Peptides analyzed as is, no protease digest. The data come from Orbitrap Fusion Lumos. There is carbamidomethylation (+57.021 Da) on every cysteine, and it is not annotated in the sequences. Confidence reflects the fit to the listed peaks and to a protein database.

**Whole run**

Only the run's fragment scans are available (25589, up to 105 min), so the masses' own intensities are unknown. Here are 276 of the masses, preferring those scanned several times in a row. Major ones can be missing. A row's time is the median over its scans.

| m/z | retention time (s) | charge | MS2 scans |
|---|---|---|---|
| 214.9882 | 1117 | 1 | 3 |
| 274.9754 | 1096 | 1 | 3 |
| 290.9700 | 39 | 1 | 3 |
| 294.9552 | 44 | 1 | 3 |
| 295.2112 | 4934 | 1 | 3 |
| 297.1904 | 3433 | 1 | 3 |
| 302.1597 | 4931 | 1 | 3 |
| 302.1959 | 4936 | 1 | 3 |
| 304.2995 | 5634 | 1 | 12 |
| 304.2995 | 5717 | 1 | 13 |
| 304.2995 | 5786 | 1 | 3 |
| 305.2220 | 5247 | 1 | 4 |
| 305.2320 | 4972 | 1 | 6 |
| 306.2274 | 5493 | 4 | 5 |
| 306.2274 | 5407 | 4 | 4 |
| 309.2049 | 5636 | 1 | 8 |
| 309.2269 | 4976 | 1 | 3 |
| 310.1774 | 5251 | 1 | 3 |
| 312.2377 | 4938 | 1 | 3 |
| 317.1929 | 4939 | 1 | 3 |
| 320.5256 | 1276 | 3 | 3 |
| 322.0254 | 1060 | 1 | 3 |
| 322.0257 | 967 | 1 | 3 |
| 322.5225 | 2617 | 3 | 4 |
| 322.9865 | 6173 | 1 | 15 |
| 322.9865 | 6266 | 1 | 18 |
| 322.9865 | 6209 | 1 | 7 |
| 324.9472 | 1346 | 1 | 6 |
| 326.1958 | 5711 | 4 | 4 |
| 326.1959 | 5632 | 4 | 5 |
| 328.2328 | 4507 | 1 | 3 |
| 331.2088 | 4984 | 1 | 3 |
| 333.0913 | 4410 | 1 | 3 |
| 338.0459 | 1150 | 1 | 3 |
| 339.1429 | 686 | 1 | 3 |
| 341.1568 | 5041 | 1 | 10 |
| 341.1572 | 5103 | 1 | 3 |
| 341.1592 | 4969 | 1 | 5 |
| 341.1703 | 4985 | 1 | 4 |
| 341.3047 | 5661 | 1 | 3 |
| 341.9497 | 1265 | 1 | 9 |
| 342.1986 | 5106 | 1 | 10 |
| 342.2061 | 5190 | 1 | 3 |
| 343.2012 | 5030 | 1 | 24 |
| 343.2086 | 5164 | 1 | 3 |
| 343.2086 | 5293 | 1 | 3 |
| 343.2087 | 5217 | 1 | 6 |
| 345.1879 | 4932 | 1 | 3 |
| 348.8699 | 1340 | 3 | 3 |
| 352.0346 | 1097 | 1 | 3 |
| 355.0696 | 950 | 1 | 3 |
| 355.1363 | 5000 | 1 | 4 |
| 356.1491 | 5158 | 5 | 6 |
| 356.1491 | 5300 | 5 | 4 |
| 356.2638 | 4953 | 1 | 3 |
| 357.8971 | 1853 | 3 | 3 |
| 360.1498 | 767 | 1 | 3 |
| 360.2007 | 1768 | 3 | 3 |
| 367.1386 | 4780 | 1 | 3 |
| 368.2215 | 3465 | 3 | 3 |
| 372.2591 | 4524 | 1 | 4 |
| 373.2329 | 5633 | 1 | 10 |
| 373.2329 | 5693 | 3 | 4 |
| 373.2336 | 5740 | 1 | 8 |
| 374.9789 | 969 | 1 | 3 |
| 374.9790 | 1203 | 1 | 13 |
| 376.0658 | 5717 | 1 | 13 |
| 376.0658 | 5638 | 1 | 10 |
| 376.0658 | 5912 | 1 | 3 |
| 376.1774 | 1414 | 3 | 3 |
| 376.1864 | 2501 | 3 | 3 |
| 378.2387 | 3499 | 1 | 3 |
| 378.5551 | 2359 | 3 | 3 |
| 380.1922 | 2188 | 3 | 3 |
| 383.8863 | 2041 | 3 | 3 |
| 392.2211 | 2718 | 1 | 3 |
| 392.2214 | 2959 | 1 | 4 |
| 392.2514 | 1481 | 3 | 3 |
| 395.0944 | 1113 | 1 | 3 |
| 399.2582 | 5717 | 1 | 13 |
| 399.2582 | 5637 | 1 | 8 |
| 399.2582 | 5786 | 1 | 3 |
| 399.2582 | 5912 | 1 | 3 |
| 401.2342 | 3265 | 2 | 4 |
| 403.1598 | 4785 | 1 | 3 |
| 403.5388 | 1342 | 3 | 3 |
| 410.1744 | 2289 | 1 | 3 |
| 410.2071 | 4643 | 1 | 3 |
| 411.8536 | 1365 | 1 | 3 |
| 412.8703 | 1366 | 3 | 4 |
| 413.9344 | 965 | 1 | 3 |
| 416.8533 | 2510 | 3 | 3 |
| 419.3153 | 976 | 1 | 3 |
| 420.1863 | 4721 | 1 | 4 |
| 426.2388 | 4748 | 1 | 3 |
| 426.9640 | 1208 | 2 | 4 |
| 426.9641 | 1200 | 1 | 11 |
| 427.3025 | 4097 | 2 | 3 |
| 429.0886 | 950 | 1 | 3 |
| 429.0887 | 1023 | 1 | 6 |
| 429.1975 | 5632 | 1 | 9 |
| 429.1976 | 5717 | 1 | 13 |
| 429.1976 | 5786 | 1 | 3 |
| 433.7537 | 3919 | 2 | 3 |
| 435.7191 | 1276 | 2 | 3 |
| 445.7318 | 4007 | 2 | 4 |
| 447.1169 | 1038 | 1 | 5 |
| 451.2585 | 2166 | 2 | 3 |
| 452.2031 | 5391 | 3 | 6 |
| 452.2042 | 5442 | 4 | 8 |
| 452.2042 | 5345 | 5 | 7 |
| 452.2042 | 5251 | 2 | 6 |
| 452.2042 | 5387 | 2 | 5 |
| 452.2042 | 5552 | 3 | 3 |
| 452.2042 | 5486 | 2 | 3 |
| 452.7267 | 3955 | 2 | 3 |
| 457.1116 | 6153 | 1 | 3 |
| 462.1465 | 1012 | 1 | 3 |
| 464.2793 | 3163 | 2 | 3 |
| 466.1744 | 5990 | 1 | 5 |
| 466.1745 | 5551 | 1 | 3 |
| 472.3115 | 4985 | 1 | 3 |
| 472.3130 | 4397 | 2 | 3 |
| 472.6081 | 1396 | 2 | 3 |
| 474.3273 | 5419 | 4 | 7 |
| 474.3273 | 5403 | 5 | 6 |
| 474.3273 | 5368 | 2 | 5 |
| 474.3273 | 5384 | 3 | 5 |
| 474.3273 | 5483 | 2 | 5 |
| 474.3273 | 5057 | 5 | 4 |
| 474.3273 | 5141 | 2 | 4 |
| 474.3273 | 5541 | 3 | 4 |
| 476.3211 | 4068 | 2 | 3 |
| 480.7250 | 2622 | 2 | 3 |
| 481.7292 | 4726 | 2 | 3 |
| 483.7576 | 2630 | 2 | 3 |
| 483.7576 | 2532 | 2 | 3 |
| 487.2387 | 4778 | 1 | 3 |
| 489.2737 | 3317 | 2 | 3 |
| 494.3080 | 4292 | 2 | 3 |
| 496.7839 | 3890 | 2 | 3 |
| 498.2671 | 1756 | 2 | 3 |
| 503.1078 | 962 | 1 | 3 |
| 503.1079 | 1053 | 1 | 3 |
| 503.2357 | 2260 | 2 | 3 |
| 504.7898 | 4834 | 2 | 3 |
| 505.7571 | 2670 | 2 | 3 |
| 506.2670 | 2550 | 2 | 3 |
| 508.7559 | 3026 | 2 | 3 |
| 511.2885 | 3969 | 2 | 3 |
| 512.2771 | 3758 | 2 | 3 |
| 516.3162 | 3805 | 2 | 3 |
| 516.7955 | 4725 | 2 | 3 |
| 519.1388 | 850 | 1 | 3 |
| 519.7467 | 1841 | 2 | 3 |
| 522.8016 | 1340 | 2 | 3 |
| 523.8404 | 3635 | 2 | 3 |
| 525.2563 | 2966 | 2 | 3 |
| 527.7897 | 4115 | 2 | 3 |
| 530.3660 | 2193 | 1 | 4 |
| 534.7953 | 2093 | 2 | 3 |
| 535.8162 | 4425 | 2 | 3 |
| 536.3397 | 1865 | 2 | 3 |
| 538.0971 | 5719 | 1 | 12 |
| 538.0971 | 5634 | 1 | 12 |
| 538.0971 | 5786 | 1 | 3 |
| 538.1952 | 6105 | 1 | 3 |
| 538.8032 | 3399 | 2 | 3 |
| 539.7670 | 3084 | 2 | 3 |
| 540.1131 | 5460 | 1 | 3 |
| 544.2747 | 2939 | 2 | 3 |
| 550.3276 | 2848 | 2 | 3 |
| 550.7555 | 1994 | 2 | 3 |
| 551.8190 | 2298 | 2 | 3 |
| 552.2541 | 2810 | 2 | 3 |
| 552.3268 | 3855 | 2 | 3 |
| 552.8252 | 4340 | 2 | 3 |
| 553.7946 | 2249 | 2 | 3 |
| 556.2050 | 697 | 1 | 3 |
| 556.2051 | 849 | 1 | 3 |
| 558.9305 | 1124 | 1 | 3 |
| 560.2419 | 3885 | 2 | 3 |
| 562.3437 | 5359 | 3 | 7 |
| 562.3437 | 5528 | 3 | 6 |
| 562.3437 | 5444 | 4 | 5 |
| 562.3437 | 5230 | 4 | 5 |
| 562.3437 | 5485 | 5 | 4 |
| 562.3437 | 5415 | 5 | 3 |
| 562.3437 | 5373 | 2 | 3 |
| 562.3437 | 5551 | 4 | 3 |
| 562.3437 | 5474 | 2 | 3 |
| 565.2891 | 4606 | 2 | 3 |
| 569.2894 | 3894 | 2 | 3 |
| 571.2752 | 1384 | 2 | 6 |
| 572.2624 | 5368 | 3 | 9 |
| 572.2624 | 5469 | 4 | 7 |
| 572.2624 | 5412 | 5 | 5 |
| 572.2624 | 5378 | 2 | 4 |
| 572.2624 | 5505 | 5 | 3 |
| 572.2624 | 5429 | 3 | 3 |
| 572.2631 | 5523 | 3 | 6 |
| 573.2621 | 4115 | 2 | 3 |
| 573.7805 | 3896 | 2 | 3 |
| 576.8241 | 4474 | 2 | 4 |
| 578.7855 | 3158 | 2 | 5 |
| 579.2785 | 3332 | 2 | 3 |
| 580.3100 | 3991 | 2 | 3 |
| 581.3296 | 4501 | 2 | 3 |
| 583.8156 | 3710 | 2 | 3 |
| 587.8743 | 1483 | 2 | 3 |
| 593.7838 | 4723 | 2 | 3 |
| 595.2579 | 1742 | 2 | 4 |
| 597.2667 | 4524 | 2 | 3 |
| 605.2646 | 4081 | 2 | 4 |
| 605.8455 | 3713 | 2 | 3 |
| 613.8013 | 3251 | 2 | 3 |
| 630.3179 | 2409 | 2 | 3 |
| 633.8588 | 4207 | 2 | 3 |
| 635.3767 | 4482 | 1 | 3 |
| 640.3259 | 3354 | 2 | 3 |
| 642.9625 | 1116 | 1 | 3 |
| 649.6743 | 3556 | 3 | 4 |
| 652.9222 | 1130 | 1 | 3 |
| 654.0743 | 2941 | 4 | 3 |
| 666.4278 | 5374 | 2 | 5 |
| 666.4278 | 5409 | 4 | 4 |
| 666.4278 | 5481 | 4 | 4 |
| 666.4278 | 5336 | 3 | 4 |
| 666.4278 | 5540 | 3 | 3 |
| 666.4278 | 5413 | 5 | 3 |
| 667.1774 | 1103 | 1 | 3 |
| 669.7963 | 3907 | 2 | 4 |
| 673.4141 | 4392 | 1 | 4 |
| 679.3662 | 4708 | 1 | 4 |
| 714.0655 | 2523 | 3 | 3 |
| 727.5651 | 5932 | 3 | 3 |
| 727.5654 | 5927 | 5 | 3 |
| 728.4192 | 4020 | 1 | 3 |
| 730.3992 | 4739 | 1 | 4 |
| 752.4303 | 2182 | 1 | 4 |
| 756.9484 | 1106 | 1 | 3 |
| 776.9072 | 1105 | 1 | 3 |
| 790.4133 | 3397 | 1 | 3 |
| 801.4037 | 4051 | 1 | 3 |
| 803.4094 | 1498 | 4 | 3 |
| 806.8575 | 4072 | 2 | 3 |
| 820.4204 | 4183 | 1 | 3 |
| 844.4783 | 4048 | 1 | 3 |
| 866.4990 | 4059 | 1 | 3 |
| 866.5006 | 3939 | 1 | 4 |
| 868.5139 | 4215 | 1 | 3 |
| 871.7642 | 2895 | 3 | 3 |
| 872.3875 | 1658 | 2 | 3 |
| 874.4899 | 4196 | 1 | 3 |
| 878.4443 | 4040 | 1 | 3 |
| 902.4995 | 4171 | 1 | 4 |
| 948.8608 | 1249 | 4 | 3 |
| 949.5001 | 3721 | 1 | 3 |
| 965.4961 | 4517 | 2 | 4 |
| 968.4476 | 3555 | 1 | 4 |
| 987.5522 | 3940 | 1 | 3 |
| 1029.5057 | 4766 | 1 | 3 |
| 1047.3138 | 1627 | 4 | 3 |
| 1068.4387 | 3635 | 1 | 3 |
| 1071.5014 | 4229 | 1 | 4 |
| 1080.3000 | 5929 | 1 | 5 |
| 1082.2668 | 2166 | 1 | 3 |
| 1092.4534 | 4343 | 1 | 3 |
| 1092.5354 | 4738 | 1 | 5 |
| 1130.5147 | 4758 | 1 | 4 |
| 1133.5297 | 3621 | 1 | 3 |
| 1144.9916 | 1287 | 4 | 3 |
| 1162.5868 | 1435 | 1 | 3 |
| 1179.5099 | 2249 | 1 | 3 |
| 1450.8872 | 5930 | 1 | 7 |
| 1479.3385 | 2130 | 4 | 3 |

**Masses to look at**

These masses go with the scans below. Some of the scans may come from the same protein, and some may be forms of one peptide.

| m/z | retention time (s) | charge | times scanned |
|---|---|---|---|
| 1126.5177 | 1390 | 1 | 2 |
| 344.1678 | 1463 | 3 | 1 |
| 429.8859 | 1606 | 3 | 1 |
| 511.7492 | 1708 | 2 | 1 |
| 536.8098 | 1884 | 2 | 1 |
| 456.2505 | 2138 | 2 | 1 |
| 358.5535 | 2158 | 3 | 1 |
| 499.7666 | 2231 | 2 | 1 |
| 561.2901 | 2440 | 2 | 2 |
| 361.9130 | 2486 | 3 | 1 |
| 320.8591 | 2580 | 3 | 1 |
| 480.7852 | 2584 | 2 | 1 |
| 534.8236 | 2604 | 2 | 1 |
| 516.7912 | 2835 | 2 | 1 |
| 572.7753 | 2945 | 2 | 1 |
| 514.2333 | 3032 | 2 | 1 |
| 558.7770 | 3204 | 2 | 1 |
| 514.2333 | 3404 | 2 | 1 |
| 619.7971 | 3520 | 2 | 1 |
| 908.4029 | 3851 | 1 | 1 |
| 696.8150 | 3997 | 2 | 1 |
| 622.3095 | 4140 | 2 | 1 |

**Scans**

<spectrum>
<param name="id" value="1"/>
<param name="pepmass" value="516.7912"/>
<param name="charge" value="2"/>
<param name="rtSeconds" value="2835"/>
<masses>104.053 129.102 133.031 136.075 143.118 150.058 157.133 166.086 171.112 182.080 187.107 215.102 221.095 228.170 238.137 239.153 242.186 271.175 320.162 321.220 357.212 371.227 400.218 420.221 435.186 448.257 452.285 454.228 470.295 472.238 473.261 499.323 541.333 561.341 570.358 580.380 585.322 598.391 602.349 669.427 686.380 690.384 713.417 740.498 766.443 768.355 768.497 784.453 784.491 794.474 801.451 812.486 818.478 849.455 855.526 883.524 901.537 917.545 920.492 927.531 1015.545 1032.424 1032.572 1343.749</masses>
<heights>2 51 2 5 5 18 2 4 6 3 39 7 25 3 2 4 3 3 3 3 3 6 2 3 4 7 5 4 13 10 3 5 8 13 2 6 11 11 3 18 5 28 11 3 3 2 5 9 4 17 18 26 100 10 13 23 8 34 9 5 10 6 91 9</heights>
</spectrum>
First choice: DVKELKVAM
Match probability: 99%
Explained peaks: {"y(7)": 818.478, "parent": 1032.572, "a(2)": 187.107, "y(8)": 917.545, "y(6)": 690.384, "b(7)": 812.486, "y(2)": 221.095, "b(8)": 883.524, "y(1)": 150.058, "y(7)-NH3": 801.451, "b(7)-H2O": 794.474, "internal VKEL": 470.295, "y(5)": 561.341, "a(8)": 855.526, "b(6)": 713.417, "b(5)": 585.322, "b(4)": 472.238, "y(4)": 448.257, "b(2)": 215.102, "internal KEL": 371.227, "internal VA": 171.112, "internal KELK": 499.323, "internal VA-CO": 143.118, "a(7)": 784.491, "b(4)-H2O": 454.228, "b(6)++": 357.212, "internal VK": 228.170, "y(3)": 320.162, "internal LK": 242.186, "M immonium": 104.053}

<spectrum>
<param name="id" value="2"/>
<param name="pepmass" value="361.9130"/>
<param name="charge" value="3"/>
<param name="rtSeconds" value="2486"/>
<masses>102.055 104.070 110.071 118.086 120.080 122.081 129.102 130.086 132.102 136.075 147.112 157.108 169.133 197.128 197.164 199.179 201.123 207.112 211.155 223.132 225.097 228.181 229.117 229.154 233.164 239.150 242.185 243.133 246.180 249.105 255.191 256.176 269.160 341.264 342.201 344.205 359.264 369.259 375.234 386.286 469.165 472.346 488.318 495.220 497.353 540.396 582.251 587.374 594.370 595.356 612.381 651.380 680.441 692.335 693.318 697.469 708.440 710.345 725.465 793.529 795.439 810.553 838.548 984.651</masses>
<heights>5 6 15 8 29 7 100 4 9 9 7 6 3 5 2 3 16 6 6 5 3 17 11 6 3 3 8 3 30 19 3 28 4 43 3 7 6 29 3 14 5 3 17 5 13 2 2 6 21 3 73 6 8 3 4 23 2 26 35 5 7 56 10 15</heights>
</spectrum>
First choice: RVIKDLIKV
Match probability: 99%
Explained peaks: {"b(5)": 612.381, "a(7)": 810.553, "a(3)": 341.264, "b(6)": 725.465, "y(2)": 246.180, "b(3)": 369.259, "b(2)-NH3++": 120.080, "b(2)": 256.176, "a(6)": 697.469, "b(5)-H2O": 594.370, "a(2)": 228.181, "internal DL-CO": 201.123, "b(4)": 497.353, "internal DL": 229.117, "b(7)": 838.548, "y(1)": 118.086, "internal IK": 242.185, "y(2)-NH3": 229.154, "y(5)": 587.374, "y(3)": 359.264, "b(5)-NH3": 595.356, "b(2)-NH3": 239.150, "y(4)": 472.346, "internal DLI": 342.201, "b(6)-NH3": 708.440}

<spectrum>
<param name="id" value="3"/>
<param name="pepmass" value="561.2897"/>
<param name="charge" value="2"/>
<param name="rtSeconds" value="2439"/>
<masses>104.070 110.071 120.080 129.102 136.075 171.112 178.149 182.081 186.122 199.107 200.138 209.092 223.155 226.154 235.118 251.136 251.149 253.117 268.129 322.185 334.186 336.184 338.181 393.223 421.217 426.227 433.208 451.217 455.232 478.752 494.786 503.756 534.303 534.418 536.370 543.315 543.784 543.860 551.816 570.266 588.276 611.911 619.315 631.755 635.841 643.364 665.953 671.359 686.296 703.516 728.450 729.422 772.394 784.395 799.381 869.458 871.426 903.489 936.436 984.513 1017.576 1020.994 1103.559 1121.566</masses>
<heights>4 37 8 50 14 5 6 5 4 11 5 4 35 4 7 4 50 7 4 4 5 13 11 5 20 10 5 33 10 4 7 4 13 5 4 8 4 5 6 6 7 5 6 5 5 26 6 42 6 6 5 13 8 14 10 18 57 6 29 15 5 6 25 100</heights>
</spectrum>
First choice: HLSPVHPTSF
Match probability: 99%
Explained peaks: {"parent": 1121.566, "y(8)": 871.426, "b(2)": 251.149, "b(6)": 671.359, "H immonium": 110.071, "a(2)": 223.155, "y(4)": 451.217, "a(6)": 643.364, "internal SPVH": 421.217, "b(8)": 869.458, "y(9)": 984.513, "y(7)": 784.395, "b(6)++": 336.184, "b(5)": 534.303, "internal PT": 199.107, "b(3)": 338.181, "b(8)-H2O++": 426.227, "F immonium": 120.080, "y(5)": 588.276, "internal HP": 235.118, "y(2)": 253.117, "y(5)-H2O": 570.266, "internal PVHPTS": 619.315, "internal PT-CO": 171.112, "y(4)-H2O": 433.208, "internal PVH": 334.186, "b(9)++": 478.752}

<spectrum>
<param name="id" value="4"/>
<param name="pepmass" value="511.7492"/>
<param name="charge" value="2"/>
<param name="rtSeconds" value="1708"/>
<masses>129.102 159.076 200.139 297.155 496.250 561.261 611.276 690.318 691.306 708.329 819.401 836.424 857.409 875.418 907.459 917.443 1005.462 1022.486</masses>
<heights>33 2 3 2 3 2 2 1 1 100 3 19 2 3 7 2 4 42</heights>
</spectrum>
First choice: DAKPDRSSF
Match probability: 99%
Explained peaks: {"y(6)": 708.329, "parent": 1022.486, "y(7)": 836.424, "y(8)": 907.459, "y(7)-NH3": 819.401, "internal AK": 200.139, "y(4)": 496.250, "a(2)": 159.076, "b(8)": 857.409, "y(5)": 611.276, "b(3)-H2O": 297.155, "y(6)-H2O": 690.318, "y(6)-NH3": 691.306}

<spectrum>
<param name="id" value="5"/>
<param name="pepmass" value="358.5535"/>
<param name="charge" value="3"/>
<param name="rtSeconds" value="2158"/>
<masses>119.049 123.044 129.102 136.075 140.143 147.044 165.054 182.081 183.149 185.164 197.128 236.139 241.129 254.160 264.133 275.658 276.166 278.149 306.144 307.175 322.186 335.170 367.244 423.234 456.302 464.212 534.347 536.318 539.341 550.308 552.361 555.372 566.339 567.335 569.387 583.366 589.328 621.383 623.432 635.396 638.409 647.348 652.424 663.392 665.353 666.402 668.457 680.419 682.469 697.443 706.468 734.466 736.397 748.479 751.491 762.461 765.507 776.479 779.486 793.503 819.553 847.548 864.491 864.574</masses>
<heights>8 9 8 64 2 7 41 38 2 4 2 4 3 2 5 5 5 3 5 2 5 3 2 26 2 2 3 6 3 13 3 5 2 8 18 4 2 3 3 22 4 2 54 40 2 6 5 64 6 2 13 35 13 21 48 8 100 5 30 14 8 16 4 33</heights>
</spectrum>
First choice: LPRKGQLVY
Match probability: 99%
Explained peaks: {"a(7)": 765.507, "b(6)": 680.419, "Y immonium": 136.075, "a(6)": 652.424, "b(6)-NH3": 663.392, "y(1)": 182.081, "b(7)": 793.503, "internal PRKGQ": 567.335, "b(7)-NH3": 776.479, "b(5)": 552.361, "b(5)-H2O": 534.347, "b(3)": 367.244, "a(2)": 183.149}
Probably co-isolated: NPKAEITRF, 3+, precursor 359.20. Ions: y(2) 322.186, y(3) 423.234, y(4) 536.318, y(6) 736.397, y(7) 864.491

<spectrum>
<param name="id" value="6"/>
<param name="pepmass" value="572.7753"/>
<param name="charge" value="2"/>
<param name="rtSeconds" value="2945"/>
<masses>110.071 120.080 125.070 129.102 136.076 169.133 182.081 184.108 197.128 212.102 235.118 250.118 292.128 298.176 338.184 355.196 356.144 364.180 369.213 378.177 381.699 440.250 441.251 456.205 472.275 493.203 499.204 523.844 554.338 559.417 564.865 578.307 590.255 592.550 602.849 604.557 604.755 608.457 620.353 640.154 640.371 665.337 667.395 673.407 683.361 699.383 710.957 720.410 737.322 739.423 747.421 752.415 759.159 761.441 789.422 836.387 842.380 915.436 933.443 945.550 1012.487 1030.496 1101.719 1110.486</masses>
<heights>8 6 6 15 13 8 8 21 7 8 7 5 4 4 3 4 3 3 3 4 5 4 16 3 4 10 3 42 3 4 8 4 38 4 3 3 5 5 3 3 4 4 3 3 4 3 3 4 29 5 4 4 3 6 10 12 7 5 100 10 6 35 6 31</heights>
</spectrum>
First choice: NPPVFPHSSY
Match probability: 99%
Explained peaks: {"y(8)": 933.443, "y(5)": 590.255, "y(9)": 1030.496, "y(6)": 737.322, "a(2)": 184.108, "internal PPVF": 441.251, "Y immonium": 136.076, "y(7)": 836.387, "y(4)": 493.203, "H immonium": 110.071, "y(1)": 182.081, "internal PV-CO": 169.133, "b(2)": 212.102, "internal PV": 197.128, "internal PH": 235.118, "F immonium": 120.080, "y(9)-H2O": 1012.487, "y(8)-H2O": 915.436, "internal PVFPHS": 665.337, "internal PVFPH": 578.307, "b(3)-NH3": 292.128, "y(3)": 356.144}

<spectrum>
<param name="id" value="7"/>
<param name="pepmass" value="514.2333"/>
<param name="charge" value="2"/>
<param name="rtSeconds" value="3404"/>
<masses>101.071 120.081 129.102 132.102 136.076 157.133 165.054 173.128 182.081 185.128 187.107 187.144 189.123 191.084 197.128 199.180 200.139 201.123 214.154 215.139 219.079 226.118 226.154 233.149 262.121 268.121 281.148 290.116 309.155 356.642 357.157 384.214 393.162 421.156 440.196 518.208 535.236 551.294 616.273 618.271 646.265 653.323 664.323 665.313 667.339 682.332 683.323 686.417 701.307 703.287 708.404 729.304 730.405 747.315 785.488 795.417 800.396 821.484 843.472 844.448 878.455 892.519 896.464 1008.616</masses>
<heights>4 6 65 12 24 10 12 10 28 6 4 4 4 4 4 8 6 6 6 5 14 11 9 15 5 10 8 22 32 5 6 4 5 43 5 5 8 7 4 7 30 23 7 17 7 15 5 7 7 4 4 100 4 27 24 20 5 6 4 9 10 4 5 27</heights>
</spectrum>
First choice: M(+15.99)AAMPQTVY
Match probability: 99%
Explained peaks: {"b(7)-H2O": 729.304, "b(4)": 421.156, "b(6)": 646.265, "y(1)": 182.081, "b(7)": 747.315, "Y immonium": 136.076, "b(3)": 290.116, "b(2)": 219.079, "b(3)-CH4SO": 226.118, "y(2)": 281.148, "a(6)": 618.271, "b(4)-CH4SO": 357.157, "a(4)": 393.162, "a(3)": 262.121, "b(5)": 518.208, "Q immonium": 101.071, "a(2)": 191.084}

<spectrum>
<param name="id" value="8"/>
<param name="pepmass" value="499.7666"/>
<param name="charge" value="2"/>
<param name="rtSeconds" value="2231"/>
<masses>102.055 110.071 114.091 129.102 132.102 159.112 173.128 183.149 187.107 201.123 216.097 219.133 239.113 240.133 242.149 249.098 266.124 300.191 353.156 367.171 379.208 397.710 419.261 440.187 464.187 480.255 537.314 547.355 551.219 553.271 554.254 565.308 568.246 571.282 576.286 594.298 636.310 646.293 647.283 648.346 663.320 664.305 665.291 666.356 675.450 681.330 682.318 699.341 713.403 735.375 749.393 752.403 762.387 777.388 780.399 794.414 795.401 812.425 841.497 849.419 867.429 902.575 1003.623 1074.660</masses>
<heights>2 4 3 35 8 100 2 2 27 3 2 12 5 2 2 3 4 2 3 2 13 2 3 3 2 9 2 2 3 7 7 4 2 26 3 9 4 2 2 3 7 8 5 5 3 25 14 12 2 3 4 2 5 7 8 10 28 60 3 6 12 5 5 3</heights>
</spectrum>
First choice: SVIQHTNSL
Match probability: 99%
Explained peaks: {"a(2)": 159.112, "y(7)": 812.425, "y(7)-NH3": 795.401, "b(2)": 187.107, "y(5)": 571.282, "y(6)-H2O": 681.330, "y(6)-NH3": 682.318, "internal IQH": 379.208, "b(8)": 867.429, "y(2)": 219.133, "y(6)": 699.341, "y(7)-H2O": 794.414, "internal IQHT": 480.255, "y(1)": 132.102, "b(7)": 780.399, "y(5)-NH3": 554.254, "y(5)-H2O": 553.271, "b(8)-H2O": 849.419, "b(7)-H2O": 762.387, "b(6)": 666.356, "internal HT": 239.113, "H immonium": 110.071, "b(5)": 565.308, "internal QH": 266.124, "y(2)-H2O": 201.123, "internal HTNS": 440.187, "y(1)-H2O": 114.091, "internal HTN": 353.156, "b(6)-H2O": 648.346, "internal IQ": 242.149, "b(3)": 300.191, "a(7)": 752.403, "internal TN": 216.097, "internal QHT": 367.171, "y(7)-H2O++": 397.710, "a(5)": 537.314}

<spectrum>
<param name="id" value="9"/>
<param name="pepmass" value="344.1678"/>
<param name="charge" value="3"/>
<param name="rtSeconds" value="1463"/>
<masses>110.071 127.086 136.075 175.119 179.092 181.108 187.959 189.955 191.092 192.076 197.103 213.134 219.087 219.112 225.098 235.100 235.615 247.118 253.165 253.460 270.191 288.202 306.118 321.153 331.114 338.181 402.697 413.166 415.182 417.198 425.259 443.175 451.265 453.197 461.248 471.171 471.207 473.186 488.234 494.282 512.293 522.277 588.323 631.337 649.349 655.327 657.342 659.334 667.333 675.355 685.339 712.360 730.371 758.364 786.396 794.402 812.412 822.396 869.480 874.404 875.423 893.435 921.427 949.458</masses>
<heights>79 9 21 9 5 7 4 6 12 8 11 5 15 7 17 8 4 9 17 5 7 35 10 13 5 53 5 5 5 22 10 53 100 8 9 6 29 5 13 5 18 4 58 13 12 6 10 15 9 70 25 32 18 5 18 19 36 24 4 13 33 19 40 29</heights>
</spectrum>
First choice: M(+15.99)AHSHLRY
Match probability: 99%
Explained peaks: {"y(3)": 451.265, "H immonium": 110.071, "y(5)": 675.355, "y(4)": 588.323, "y(2)": 338.181, "y(6)": 812.412, "Y immonium": 136.075, "y(6)-H2O": 794.402, "internal HS": 225.098, "y(2)-NH3": 321.153, "internal HS-CO": 197.103, "y(5)-H2O": 657.342, "internal LR": 270.191, "internal SHLR": 494.282}

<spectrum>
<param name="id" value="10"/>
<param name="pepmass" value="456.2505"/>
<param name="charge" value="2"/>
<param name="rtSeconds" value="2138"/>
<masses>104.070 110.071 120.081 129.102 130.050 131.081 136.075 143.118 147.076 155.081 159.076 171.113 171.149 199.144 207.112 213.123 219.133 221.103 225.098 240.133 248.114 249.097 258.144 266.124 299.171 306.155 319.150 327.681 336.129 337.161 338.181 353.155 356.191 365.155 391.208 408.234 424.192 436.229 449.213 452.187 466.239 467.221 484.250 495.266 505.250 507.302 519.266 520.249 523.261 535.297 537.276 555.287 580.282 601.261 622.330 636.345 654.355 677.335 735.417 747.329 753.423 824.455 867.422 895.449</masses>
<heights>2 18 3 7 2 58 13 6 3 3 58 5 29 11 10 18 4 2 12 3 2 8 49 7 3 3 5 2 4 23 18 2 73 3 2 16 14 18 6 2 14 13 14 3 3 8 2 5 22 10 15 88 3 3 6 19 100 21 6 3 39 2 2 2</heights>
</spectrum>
First choice: SAVVAQHSL
Match probability: 99%
Explained peaks: {"y(6)": 654.355, "y(5)": 555.287, "y(3)": 356.191, "a(2)": 131.081, "b(2)": 159.076, "b(3)": 258.144, "y(7)": 753.423, "internal VV-CO": 171.149, "internal AQH": 337.161, "y(6)-H2O": 636.345, "internal VAQH": 436.229, "y(3)-H2O": 338.181, "H immonium": 110.071, "y(5)-H2O": 537.276, "y(4)": 484.250, "y(4)-H2O": 466.239, "internal AQHS": 424.192, "y(4)-NH3": 467.221, "internal HS": 225.098, "internal VV": 199.144, "internal QH": 266.124, "internal AV-CO": 143.118, "y(7)-H2O": 735.417, "internal AV": 171.113, "y(2)": 219.133, "internal VAQ": 299.171, "b(3)-H2O": 240.133, "y(6)++": 327.681, "y(8)": 824.455, "internal QHS": 353.155}

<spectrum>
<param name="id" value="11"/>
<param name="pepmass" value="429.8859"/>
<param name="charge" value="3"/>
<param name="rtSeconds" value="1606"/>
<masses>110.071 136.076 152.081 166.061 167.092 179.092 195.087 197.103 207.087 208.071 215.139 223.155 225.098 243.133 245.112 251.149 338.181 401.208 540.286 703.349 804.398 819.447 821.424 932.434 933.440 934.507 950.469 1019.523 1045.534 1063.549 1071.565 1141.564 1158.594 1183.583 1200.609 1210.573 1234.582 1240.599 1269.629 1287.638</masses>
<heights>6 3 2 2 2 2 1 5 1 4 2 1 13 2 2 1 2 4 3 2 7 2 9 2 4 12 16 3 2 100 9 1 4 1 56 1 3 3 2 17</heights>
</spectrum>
First choice: SHLETYRRPE
Match probability: 99%
Explained peaks: {"y(8)": 1063.549, "y(9)": 1200.609, "parent": 1287.638, "y(7)": 950.469, "b(2)": 225.098, "y(6)": 821.424, "y(6)-NH3": 804.398, "H immonium": 110.071, "a(2)": 197.103, "y(7)-NH3": 933.440, "y(4)-NH3": 540.286, "Y immonium": 136.076, "y(8)-H2O": 1045.534, "y(5)-NH3": 703.349, "internal LE-CO": 215.139, "b(3)": 338.181, "internal LE": 243.133, "y(2)": 245.112, "y(9)-NH3": 1183.583, "internal HL": 251.149, "internal HL-CO": 223.155, "b(2)-H2O": 207.087}

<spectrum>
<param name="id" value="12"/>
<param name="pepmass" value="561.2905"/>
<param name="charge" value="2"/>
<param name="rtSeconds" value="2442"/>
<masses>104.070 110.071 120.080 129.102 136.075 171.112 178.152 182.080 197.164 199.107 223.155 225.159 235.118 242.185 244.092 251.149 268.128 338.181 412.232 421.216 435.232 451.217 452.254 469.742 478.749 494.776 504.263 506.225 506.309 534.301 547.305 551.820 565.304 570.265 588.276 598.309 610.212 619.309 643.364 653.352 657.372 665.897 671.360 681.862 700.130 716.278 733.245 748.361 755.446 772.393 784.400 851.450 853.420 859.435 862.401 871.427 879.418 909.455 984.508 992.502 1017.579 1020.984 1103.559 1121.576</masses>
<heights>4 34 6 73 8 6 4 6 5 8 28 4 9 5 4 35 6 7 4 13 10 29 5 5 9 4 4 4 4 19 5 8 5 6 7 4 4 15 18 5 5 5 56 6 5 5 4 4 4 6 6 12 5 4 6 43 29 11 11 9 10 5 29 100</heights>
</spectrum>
Same precursor as scan 3 and at about the same time. The peaks in common include scan 3's b(5), b(6), b(9)++, y(4), y(5), y(7), y(8) and y(9).
First choice: HLSPVHPTSF
Match probability: 99%
Explained peaks: {"parent": 1121.576, "b(6)": 671.360, "y(8)": 871.427, "b(2)": 251.149, "H immonium": 110.071, "y(4)": 451.217, "a(2)": 223.155, "b(5)": 534.301, "a(6)": 643.364, "internal SPVH": 421.216, "b(8)-H2O": 851.450, "y(9)": 984.508, "b(4)": 435.232, "b(9)++": 478.749, "internal HP": 235.118, "internal PT": 199.107, "b(3)": 338.181, "y(5)": 588.276, "F immonium": 120.080, "y(7)": 784.400, "internal PT-CO": 171.112, "y(5)-H2O": 570.265, "b(6)-H2O": 653.352, "y(8)-H2O": 853.420, "b(9)-H2O++": 469.742, "a(5)": 506.309}

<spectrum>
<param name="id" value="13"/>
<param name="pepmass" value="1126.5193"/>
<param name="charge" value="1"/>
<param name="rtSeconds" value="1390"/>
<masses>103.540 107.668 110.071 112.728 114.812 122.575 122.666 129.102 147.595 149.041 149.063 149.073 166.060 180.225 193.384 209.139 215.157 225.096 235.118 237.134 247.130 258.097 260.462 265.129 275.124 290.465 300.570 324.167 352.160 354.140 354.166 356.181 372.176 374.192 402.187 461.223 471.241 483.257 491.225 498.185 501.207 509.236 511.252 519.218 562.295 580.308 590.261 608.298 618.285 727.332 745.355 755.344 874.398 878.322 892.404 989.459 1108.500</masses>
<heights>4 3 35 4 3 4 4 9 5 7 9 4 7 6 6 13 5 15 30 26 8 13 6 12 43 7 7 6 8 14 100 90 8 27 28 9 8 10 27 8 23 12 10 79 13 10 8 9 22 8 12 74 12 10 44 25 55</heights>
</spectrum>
First choice: HPHHVHSEF
Match probability: 99%
Explained peaks: {"y(4)": 519.218, "y(6)": 755.344, "parent-H2O": 1108.500, "y(7)": 892.404, "internal HH": 275.124, "H immonium": 110.071, "b(2)": 235.118, "b(4)-H2O": 491.225, "internal HHV": 374.192, "internal HV": 237.134, "y(8)": 989.459, "y(4)-H2O": 501.207, "y(5)": 618.285, "internal HS": 225.096, "internal HSE": 354.140, "internal HV-CO": 209.139, "y(7)-H2O": 874.398, "b(4)": 509.236, "b(6)": 745.355, "a(5)": 580.308, "internal HHVH": 511.252, "b(5)": 608.298, "internal HVHS": 461.223, "internal PHHV": 471.241, "b(3)": 372.176, "internal HH-CO": 247.130, "internal VHS": 324.167}

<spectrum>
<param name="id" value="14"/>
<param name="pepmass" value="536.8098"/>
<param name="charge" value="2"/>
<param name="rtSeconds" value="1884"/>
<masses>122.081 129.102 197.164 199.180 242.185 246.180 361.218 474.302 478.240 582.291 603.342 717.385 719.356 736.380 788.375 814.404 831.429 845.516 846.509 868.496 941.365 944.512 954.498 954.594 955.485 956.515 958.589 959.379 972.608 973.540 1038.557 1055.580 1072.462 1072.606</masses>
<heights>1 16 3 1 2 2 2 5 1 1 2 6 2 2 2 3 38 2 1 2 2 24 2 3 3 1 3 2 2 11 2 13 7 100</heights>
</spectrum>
First choice: KINNEIRSV
Match probability: 99%
Explained peaks: {"parent": 1072.606, "y(7)": 831.429, "y(8)": 944.512, "y(6)": 717.385, "y(4)": 474.302, "y(7)-NH3": 814.404, "b(7)": 868.496, "y(5)": 603.342, "b(2)": 242.185, "y(3)": 361.218, "b(5)-NH3": 582.291}

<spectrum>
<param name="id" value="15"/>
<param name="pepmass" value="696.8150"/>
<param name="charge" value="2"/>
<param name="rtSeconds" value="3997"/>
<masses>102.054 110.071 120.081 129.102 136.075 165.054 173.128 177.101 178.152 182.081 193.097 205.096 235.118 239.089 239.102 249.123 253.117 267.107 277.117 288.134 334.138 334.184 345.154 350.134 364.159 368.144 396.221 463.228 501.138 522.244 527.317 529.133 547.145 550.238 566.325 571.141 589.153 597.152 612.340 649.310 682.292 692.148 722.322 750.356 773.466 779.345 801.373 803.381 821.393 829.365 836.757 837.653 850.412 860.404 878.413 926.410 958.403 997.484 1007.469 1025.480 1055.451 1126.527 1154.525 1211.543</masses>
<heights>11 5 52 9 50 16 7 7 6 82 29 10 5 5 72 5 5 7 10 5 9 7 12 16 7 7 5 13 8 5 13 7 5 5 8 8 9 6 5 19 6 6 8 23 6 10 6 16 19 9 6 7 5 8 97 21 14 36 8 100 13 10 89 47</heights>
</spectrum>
First choice: VPHEWTAGFEGY
Match probability: 99%
Explained peaks: {"b(9)": 1025.480, "b(8)": 878.413, "b(10)": 1154.525, "y(1)": 182.081, "y(2)": 239.102, "F immonium": 120.081, "Y immonium": 136.075, "b(11)": 1211.543, "a(9)": 997.484, "b(6)": 750.356, "b(5)": 649.310, "b(7)": 821.393, "y(3)-H2O": 350.134, "b(7)-H2O": 803.381, "b(4)": 463.228, "E immonium": 102.054, "internal FE": 277.117, "internal GF": 205.096, "a(10)": 1126.527, "internal GFE": 334.138, "b(9)-H2O": 1007.469, "b(8)-H2O": 860.404, "internal PHEWTA": 722.322, "b(3)": 334.184, "internal PHE": 364.159, "internal GF-CO": 177.101, "y(3)": 368.144, "internal HE": 267.107, "internal FE-CO": 249.123, "a(8)": 850.412, "H immonium": 110.071, "internal PH": 235.118, "internal PHEW": 550.238, "internal WT": 288.134}

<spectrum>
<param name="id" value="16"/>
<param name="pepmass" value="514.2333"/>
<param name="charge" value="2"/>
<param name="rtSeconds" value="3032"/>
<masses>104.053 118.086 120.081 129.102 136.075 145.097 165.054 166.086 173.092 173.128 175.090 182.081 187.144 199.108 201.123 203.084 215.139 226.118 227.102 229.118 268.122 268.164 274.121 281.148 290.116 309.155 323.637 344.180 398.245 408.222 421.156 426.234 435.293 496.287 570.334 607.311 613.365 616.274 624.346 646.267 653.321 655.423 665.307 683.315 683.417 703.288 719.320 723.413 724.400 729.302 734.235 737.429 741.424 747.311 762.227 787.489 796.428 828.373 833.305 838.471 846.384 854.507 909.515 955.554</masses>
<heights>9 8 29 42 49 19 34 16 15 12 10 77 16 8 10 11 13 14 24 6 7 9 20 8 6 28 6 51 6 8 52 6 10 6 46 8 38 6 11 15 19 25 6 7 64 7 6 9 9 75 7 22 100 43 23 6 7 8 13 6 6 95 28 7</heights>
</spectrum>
Same precursor as scan 7, but 6 min earlier. A modification may sit on another residue here, which would move the fragments between the two sites. Shared peaks include that scan's b(4), b(6), b(7), y(1) and y(2).
First choice: MAAM(+15.99)PQTVY
Match probability: 98%
Explained peaks: {"y(1)": 182.081, "b(7)-H2O": 729.302, "b(4)": 421.156, "Y immonium": 136.075, "b(7)": 747.311, "b(3)": 274.121, "b(6)": 646.267, "b(2)": 203.084, "a(2)": 175.090, "M immonium": 104.053, "y(5)": 607.311, "b(8)-H2O": 828.373, "y(2)": 281.148, "b(7)-CH4SO": 683.315, "b(8)": 846.384, "internal PQTV": 426.234, "a(7)": 719.320, "internal AAM(+15.99)": 290.116}
Probably co-isolated: ATIQRIPEV, 2+, precursor 513.80. Ions: y(1) 118.086, b(2) 173.092, y(3) 344.180, b(5) 570.334, y(5) 613.365, b(6) 683.417, y(6) 741.424, y(7) 854.507, b(8) 909.515, y(8) 955.554

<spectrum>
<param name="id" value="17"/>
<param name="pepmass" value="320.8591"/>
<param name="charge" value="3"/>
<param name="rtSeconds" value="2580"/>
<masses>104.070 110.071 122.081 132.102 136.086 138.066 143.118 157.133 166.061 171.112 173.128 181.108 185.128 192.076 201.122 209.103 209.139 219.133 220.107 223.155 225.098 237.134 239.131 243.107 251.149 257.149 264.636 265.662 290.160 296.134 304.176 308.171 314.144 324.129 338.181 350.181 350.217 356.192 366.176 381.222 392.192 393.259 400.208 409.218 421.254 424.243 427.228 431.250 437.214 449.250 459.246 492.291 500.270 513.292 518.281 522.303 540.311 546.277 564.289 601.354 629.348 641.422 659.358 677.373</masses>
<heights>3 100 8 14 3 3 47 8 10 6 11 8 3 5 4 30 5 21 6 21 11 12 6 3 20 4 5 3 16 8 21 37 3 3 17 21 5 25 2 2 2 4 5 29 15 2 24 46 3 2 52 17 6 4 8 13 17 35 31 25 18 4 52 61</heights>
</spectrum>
First choice: LAVHIAHSL
Match probability: 99%
Explained peaks: {"H immonium": 110.071, "y(6)": 677.373, "internal HIAH": 459.246, "y(6)-H2O": 659.358, "internal AVH": 308.171, "y(4)-H2O": 409.218, "y(3)": 356.192, "y(4)": 427.228, "y(2)": 219.133, "y(3)-H2O": 338.181, "y(5)": 540.311, "b(4)": 421.254, "y(1)": 132.102, "y(5)-H2O": 522.303, "a(2)": 157.133, "internal AHS": 296.134, "internal VHI": 350.217, "a(4)": 393.259, "y(2)-H2O": 201.122, "b(2)": 185.128, "y(8)++": 424.243}

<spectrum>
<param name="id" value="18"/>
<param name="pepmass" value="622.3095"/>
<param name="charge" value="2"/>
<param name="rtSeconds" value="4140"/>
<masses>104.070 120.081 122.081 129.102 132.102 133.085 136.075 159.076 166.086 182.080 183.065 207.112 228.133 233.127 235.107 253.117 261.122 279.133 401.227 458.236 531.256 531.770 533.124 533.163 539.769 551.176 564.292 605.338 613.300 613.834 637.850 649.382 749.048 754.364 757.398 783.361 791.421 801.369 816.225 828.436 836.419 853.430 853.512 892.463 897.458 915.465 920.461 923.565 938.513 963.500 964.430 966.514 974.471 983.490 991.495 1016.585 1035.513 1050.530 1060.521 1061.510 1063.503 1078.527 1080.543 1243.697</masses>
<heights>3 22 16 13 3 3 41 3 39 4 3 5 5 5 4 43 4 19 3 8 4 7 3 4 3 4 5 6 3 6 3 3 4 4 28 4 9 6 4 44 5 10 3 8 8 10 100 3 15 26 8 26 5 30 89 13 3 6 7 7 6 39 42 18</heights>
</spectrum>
First choice: YPFRLNEASF
Match probability: 99%
Explained peaks: {"b(7)": 920.461, "b(8)": 991.495, "y(2)": 253.117, "y(9)": 1080.543, "Y immonium": 136.075, "y(1)": 166.086, "b(9)": 1078.527, "y(8)": 983.490, "internal PFRLNE": 757.398, "a(8)": 963.500, "F immonium": 120.081, "b(6)": 791.421, "a(7)": 892.463, "b(9)-H2O": 1060.521, "b(9)-NH3": 1061.510, "y(9)-H2O++": 531.770, "a(9)": 1050.530, "a(2)": 233.127, "b(8)-NH3": 974.471, "b(4)": 564.292, "internal LN": 228.133, "y(7)": 836.419, "y(2)-H2O": 235.107, "b(2)": 261.122, "b(9)-NH3++": 531.256, "b(9)++": 539.769, "internal AS": 159.076, "parent-H2O++": 613.300, "internal PFR": 401.227}

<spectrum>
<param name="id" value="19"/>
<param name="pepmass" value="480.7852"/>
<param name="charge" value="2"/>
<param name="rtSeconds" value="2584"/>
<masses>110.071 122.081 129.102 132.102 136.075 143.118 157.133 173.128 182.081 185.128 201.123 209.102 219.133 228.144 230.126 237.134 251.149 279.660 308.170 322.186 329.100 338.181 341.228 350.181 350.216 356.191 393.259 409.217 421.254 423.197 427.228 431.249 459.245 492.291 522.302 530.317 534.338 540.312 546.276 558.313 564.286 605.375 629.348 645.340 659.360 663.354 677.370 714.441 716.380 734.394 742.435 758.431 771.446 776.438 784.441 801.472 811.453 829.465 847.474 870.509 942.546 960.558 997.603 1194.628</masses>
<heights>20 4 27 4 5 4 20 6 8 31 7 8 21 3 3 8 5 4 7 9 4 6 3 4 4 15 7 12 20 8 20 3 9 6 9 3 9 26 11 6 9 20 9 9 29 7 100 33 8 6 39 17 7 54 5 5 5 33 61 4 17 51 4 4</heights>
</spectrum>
The same neutral mass as scan 17, at another charge and at about the same time. Recurring here: scan 17's b(2), b(4), y(1), y(2), y(3), y(4), y(5) and y(6).
First choice: LAVHIAHSL
Match probability: 99%
Explained peaks: {"y(6)": 677.370, "y(8)": 847.474, "y(7)": 776.438, "parent": 960.558, "b(7)": 742.435, "a(7)": 714.441, "b(8)": 829.465, "b(2)": 185.128, "y(6)-H2O": 659.360, "y(5)": 540.312, "y(2)": 219.133, "b(4)": 421.254, "y(4)": 427.228, "b(6)": 605.375, "H immonium": 110.071, "a(2)": 157.133, "y(7)-H2O": 758.431, "y(3)": 356.191, "y(4)-H2O": 409.217, "internal HIA": 322.186, "b(5)": 534.338, "internal HIAH": 459.245, "y(5)-H2O": 522.302, "internal AH": 209.102, "internal VH": 237.134, "y(2)-H2O": 201.123, "internal AVH": 308.170, "a(4)": 393.259, "y(3)-H2O": 338.181, "a(8)": 801.472, "internal HI": 251.149, "b(8)-H2O": 811.453, "y(1)": 132.102, "internal VHI": 350.216}

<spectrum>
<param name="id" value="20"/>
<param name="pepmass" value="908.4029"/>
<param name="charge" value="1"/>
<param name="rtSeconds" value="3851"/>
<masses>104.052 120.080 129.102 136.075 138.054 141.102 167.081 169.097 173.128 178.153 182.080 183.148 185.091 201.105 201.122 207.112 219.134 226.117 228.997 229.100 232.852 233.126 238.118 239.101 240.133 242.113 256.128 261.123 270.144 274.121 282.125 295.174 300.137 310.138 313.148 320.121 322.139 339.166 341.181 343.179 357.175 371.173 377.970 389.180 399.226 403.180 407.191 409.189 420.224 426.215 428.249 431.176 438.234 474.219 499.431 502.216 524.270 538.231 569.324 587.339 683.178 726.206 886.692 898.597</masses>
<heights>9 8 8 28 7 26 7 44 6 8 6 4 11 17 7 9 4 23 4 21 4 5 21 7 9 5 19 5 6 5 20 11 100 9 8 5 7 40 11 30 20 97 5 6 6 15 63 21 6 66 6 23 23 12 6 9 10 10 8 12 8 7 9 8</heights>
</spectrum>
First choice: APMAMPAGY
Match probability: 99%
Explained peaks: {"b(3)": 300.137, "b(4)": 371.173, "y(4)": 407.191, "b(2)": 169.097, "a(4)": 343.179, "Y immonium": 136.075, "a(2)": 141.102, "internal PMAM": 431.176, "internal PAG": 226.117, "a(5)": 474.219, "y(5)": 538.231, "y(3)": 310.138, "b(5)": 502.216, "M immonium": 104.052, "y(2)": 239.101, "y(1)": 182.080, "y(4)-H2O": 389.180}

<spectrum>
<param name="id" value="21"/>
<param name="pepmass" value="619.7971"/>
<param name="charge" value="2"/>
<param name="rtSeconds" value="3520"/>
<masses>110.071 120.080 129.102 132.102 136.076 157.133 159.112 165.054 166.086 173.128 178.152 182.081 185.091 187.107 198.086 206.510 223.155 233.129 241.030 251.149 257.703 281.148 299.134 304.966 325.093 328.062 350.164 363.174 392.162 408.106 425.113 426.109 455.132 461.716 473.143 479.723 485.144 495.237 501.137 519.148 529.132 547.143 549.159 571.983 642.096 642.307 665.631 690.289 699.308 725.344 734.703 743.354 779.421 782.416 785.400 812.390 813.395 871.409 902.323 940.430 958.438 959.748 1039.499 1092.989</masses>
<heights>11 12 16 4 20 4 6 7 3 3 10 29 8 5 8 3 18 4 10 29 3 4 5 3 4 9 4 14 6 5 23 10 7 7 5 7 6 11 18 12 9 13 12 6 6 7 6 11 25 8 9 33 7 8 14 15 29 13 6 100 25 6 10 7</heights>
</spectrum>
First choice: HIPM(+15.99)FTQSVY
Match probability: 99%
Explained peaks: {"b(8)-H2O": 940.430, "b(6)": 743.354, "y(1)": 182.081, "b(2)": 251.149, "b(8)": 958.438, "Y immonium": 136.076, "a(2)": 223.155, "b(6)-H2O++": 363.174, "b(7)": 871.409, "F immonium": 120.080, "b(4)": 495.237, "H immonium": 110.071, "b(9)-H2O": 1039.499, "b(6)-H2O": 725.344, "b(5)": 642.307, "b(8)++": 479.723, "internal SV-CO": 159.112, "internal PM(+15.99)F": 392.162, "internal SV": 187.107, "y(2)": 281.148}

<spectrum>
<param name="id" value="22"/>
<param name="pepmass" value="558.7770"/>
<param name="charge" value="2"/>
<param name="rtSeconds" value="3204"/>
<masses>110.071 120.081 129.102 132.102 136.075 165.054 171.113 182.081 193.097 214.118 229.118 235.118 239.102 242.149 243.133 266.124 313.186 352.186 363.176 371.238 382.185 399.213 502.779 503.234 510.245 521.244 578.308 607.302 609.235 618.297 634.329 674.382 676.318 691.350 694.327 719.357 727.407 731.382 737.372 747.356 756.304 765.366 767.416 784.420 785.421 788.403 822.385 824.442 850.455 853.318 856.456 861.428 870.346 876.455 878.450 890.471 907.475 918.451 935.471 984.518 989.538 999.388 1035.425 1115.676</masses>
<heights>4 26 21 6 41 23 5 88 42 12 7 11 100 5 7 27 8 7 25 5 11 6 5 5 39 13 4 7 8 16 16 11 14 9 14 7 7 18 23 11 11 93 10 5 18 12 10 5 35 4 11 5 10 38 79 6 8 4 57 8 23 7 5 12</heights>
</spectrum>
First choice: FPHQPSALGY
Match probability: 99%
Explained peaks: {"y(2)": 239.102, "b(7)": 765.366, "y(1)": 182.081, "b(8)": 878.450, "b(9)": 935.471, "Y immonium": 136.075, "b(4)": 510.245, "a(8)": 850.455, "internal HQ": 266.124, "F immonium": 120.081, "internal PHQ": 363.176, "a(7)": 737.372, "internal PHQPSA": 618.297, "b(6)": 694.327, "b(6)-H2O": 676.318, "b(3)": 382.185, "b(7)-H2O": 747.356, "internal PH": 235.118, "a(9)": 907.475, "y(3)": 352.186, "b(5)": 607.302, "b(8)-NH3": 861.428, "internal ALG": 242.149, "internal LG": 171.113, "b(9)-NH3": 918.451, "H immonium": 110.071}

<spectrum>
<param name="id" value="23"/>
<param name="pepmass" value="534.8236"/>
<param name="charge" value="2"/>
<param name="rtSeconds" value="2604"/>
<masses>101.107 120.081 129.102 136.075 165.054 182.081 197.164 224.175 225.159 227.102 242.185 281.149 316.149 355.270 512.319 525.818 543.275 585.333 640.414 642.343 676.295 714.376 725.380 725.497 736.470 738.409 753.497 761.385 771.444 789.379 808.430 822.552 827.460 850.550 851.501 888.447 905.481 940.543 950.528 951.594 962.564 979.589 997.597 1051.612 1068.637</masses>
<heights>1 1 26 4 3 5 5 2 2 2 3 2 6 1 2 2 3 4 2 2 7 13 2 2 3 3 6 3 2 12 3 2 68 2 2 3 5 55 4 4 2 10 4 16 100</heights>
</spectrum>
First choice: KLLERLPEA
Match probability: 99%
Explained peaks: {"parent": 1068.637, "y(7)": 827.460, "y(8)": 940.543, "y(6)": 714.376, "b(8)": 979.589, "y(3)": 316.149, "b(6)": 753.497, "y(5)": 585.333, "a(8)": 951.594, "b(2)": 242.185, "b(6)-NH3": 736.470, "b(2)-NH3": 225.159, "b(8)-NH3": 962.564, "b(7)": 850.550, "a(7)": 822.552, "b(5)": 640.414, "a(6)": 725.497, "internal PE": 227.102, "parent-H2O++": 525.818, "internal LLER": 512.319, "b(2)-H2O": 224.175, "b(3)": 355.270, "a(1)": 101.107}

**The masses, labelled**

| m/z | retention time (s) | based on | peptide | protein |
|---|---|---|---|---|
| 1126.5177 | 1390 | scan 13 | HPHHVHSEF | SPI1 |
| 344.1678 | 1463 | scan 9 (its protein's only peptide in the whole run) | M(+15.99)AHSHLRY | SMG9 (rests on one peptide) |
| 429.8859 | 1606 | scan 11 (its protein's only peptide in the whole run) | SHLETYRRPE | COX8A (rests on one peptide) |
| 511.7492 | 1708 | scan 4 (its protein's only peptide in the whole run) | DAKPDRSSF | CASP7 (rests on one peptide) |
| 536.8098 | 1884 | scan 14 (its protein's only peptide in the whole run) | KINNEIRSV | FBXO7 (rests on one peptide) |
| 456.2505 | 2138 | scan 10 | SAVVAQHSL | RNF146 |
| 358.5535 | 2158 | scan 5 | LPRKGQLVY | FAM171B |
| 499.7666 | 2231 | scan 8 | SVIQHTNSL | HIVEP1 (or a close relative) |
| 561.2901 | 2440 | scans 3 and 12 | HLSPVHPTSF | HIVEP1 |
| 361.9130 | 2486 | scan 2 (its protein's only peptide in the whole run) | RVIKDLIKV | TNFAIP8L2 (rests on one peptide) |
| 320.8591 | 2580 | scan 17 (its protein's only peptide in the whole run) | LAVHIAHSL | AARSD1 (rests on one peptide) |
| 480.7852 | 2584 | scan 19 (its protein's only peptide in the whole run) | LAVHIAHSL | AARSD1 (rests on one peptide) |
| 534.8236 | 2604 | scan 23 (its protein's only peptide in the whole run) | KLLERLPEA | REV3L (rests on one peptide) |
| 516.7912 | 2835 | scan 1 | DVKELKVAM | CETN2 |
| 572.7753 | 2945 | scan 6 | NPPVFPHSSY | PCDHGA11 |
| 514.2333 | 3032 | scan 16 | MAAM(+15.99)PQTVY | SMAP2 |
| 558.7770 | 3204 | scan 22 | FPHQPSALGY | LLGL2 |
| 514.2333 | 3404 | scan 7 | M(+15.99)AAMPQTVY | SMAP2 |
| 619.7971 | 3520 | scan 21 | HIPM(+15.99)FTQSVY | PCDHGA11 |
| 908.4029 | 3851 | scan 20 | APMAMPAGY | SMAP2 |
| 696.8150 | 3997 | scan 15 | VPHEWTAGFEGY | CRLF3 |
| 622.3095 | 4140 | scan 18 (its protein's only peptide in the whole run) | YPFRLNEASF | SYPL1 (rests on one peptide) |

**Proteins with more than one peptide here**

- Scans 3, 8 and 12: 2 peptides of Zinc finger protein 40 (HIVEP1, P15822, Homo sapiens). These scans cover residues 1134-1142 and 1442-1451 of its 2718 residues. 1 of the peptides could also come from a close relative.
- Scans 6 and 21: 2 peptides of Protocadherin gamma-A11 (PCDHGA11, Q9Y5H2, Homo sapiens). These scans cover residues 239-248 and 449-458 of its 935 residues.
- Scans 7, 16 and 20: 2 peptides of Stromal membrane-associated protein 2 (SMAP2, Q8WU79, Homo sapiens). These scans cover residues 331-339 and 366-374 of its 429 residues.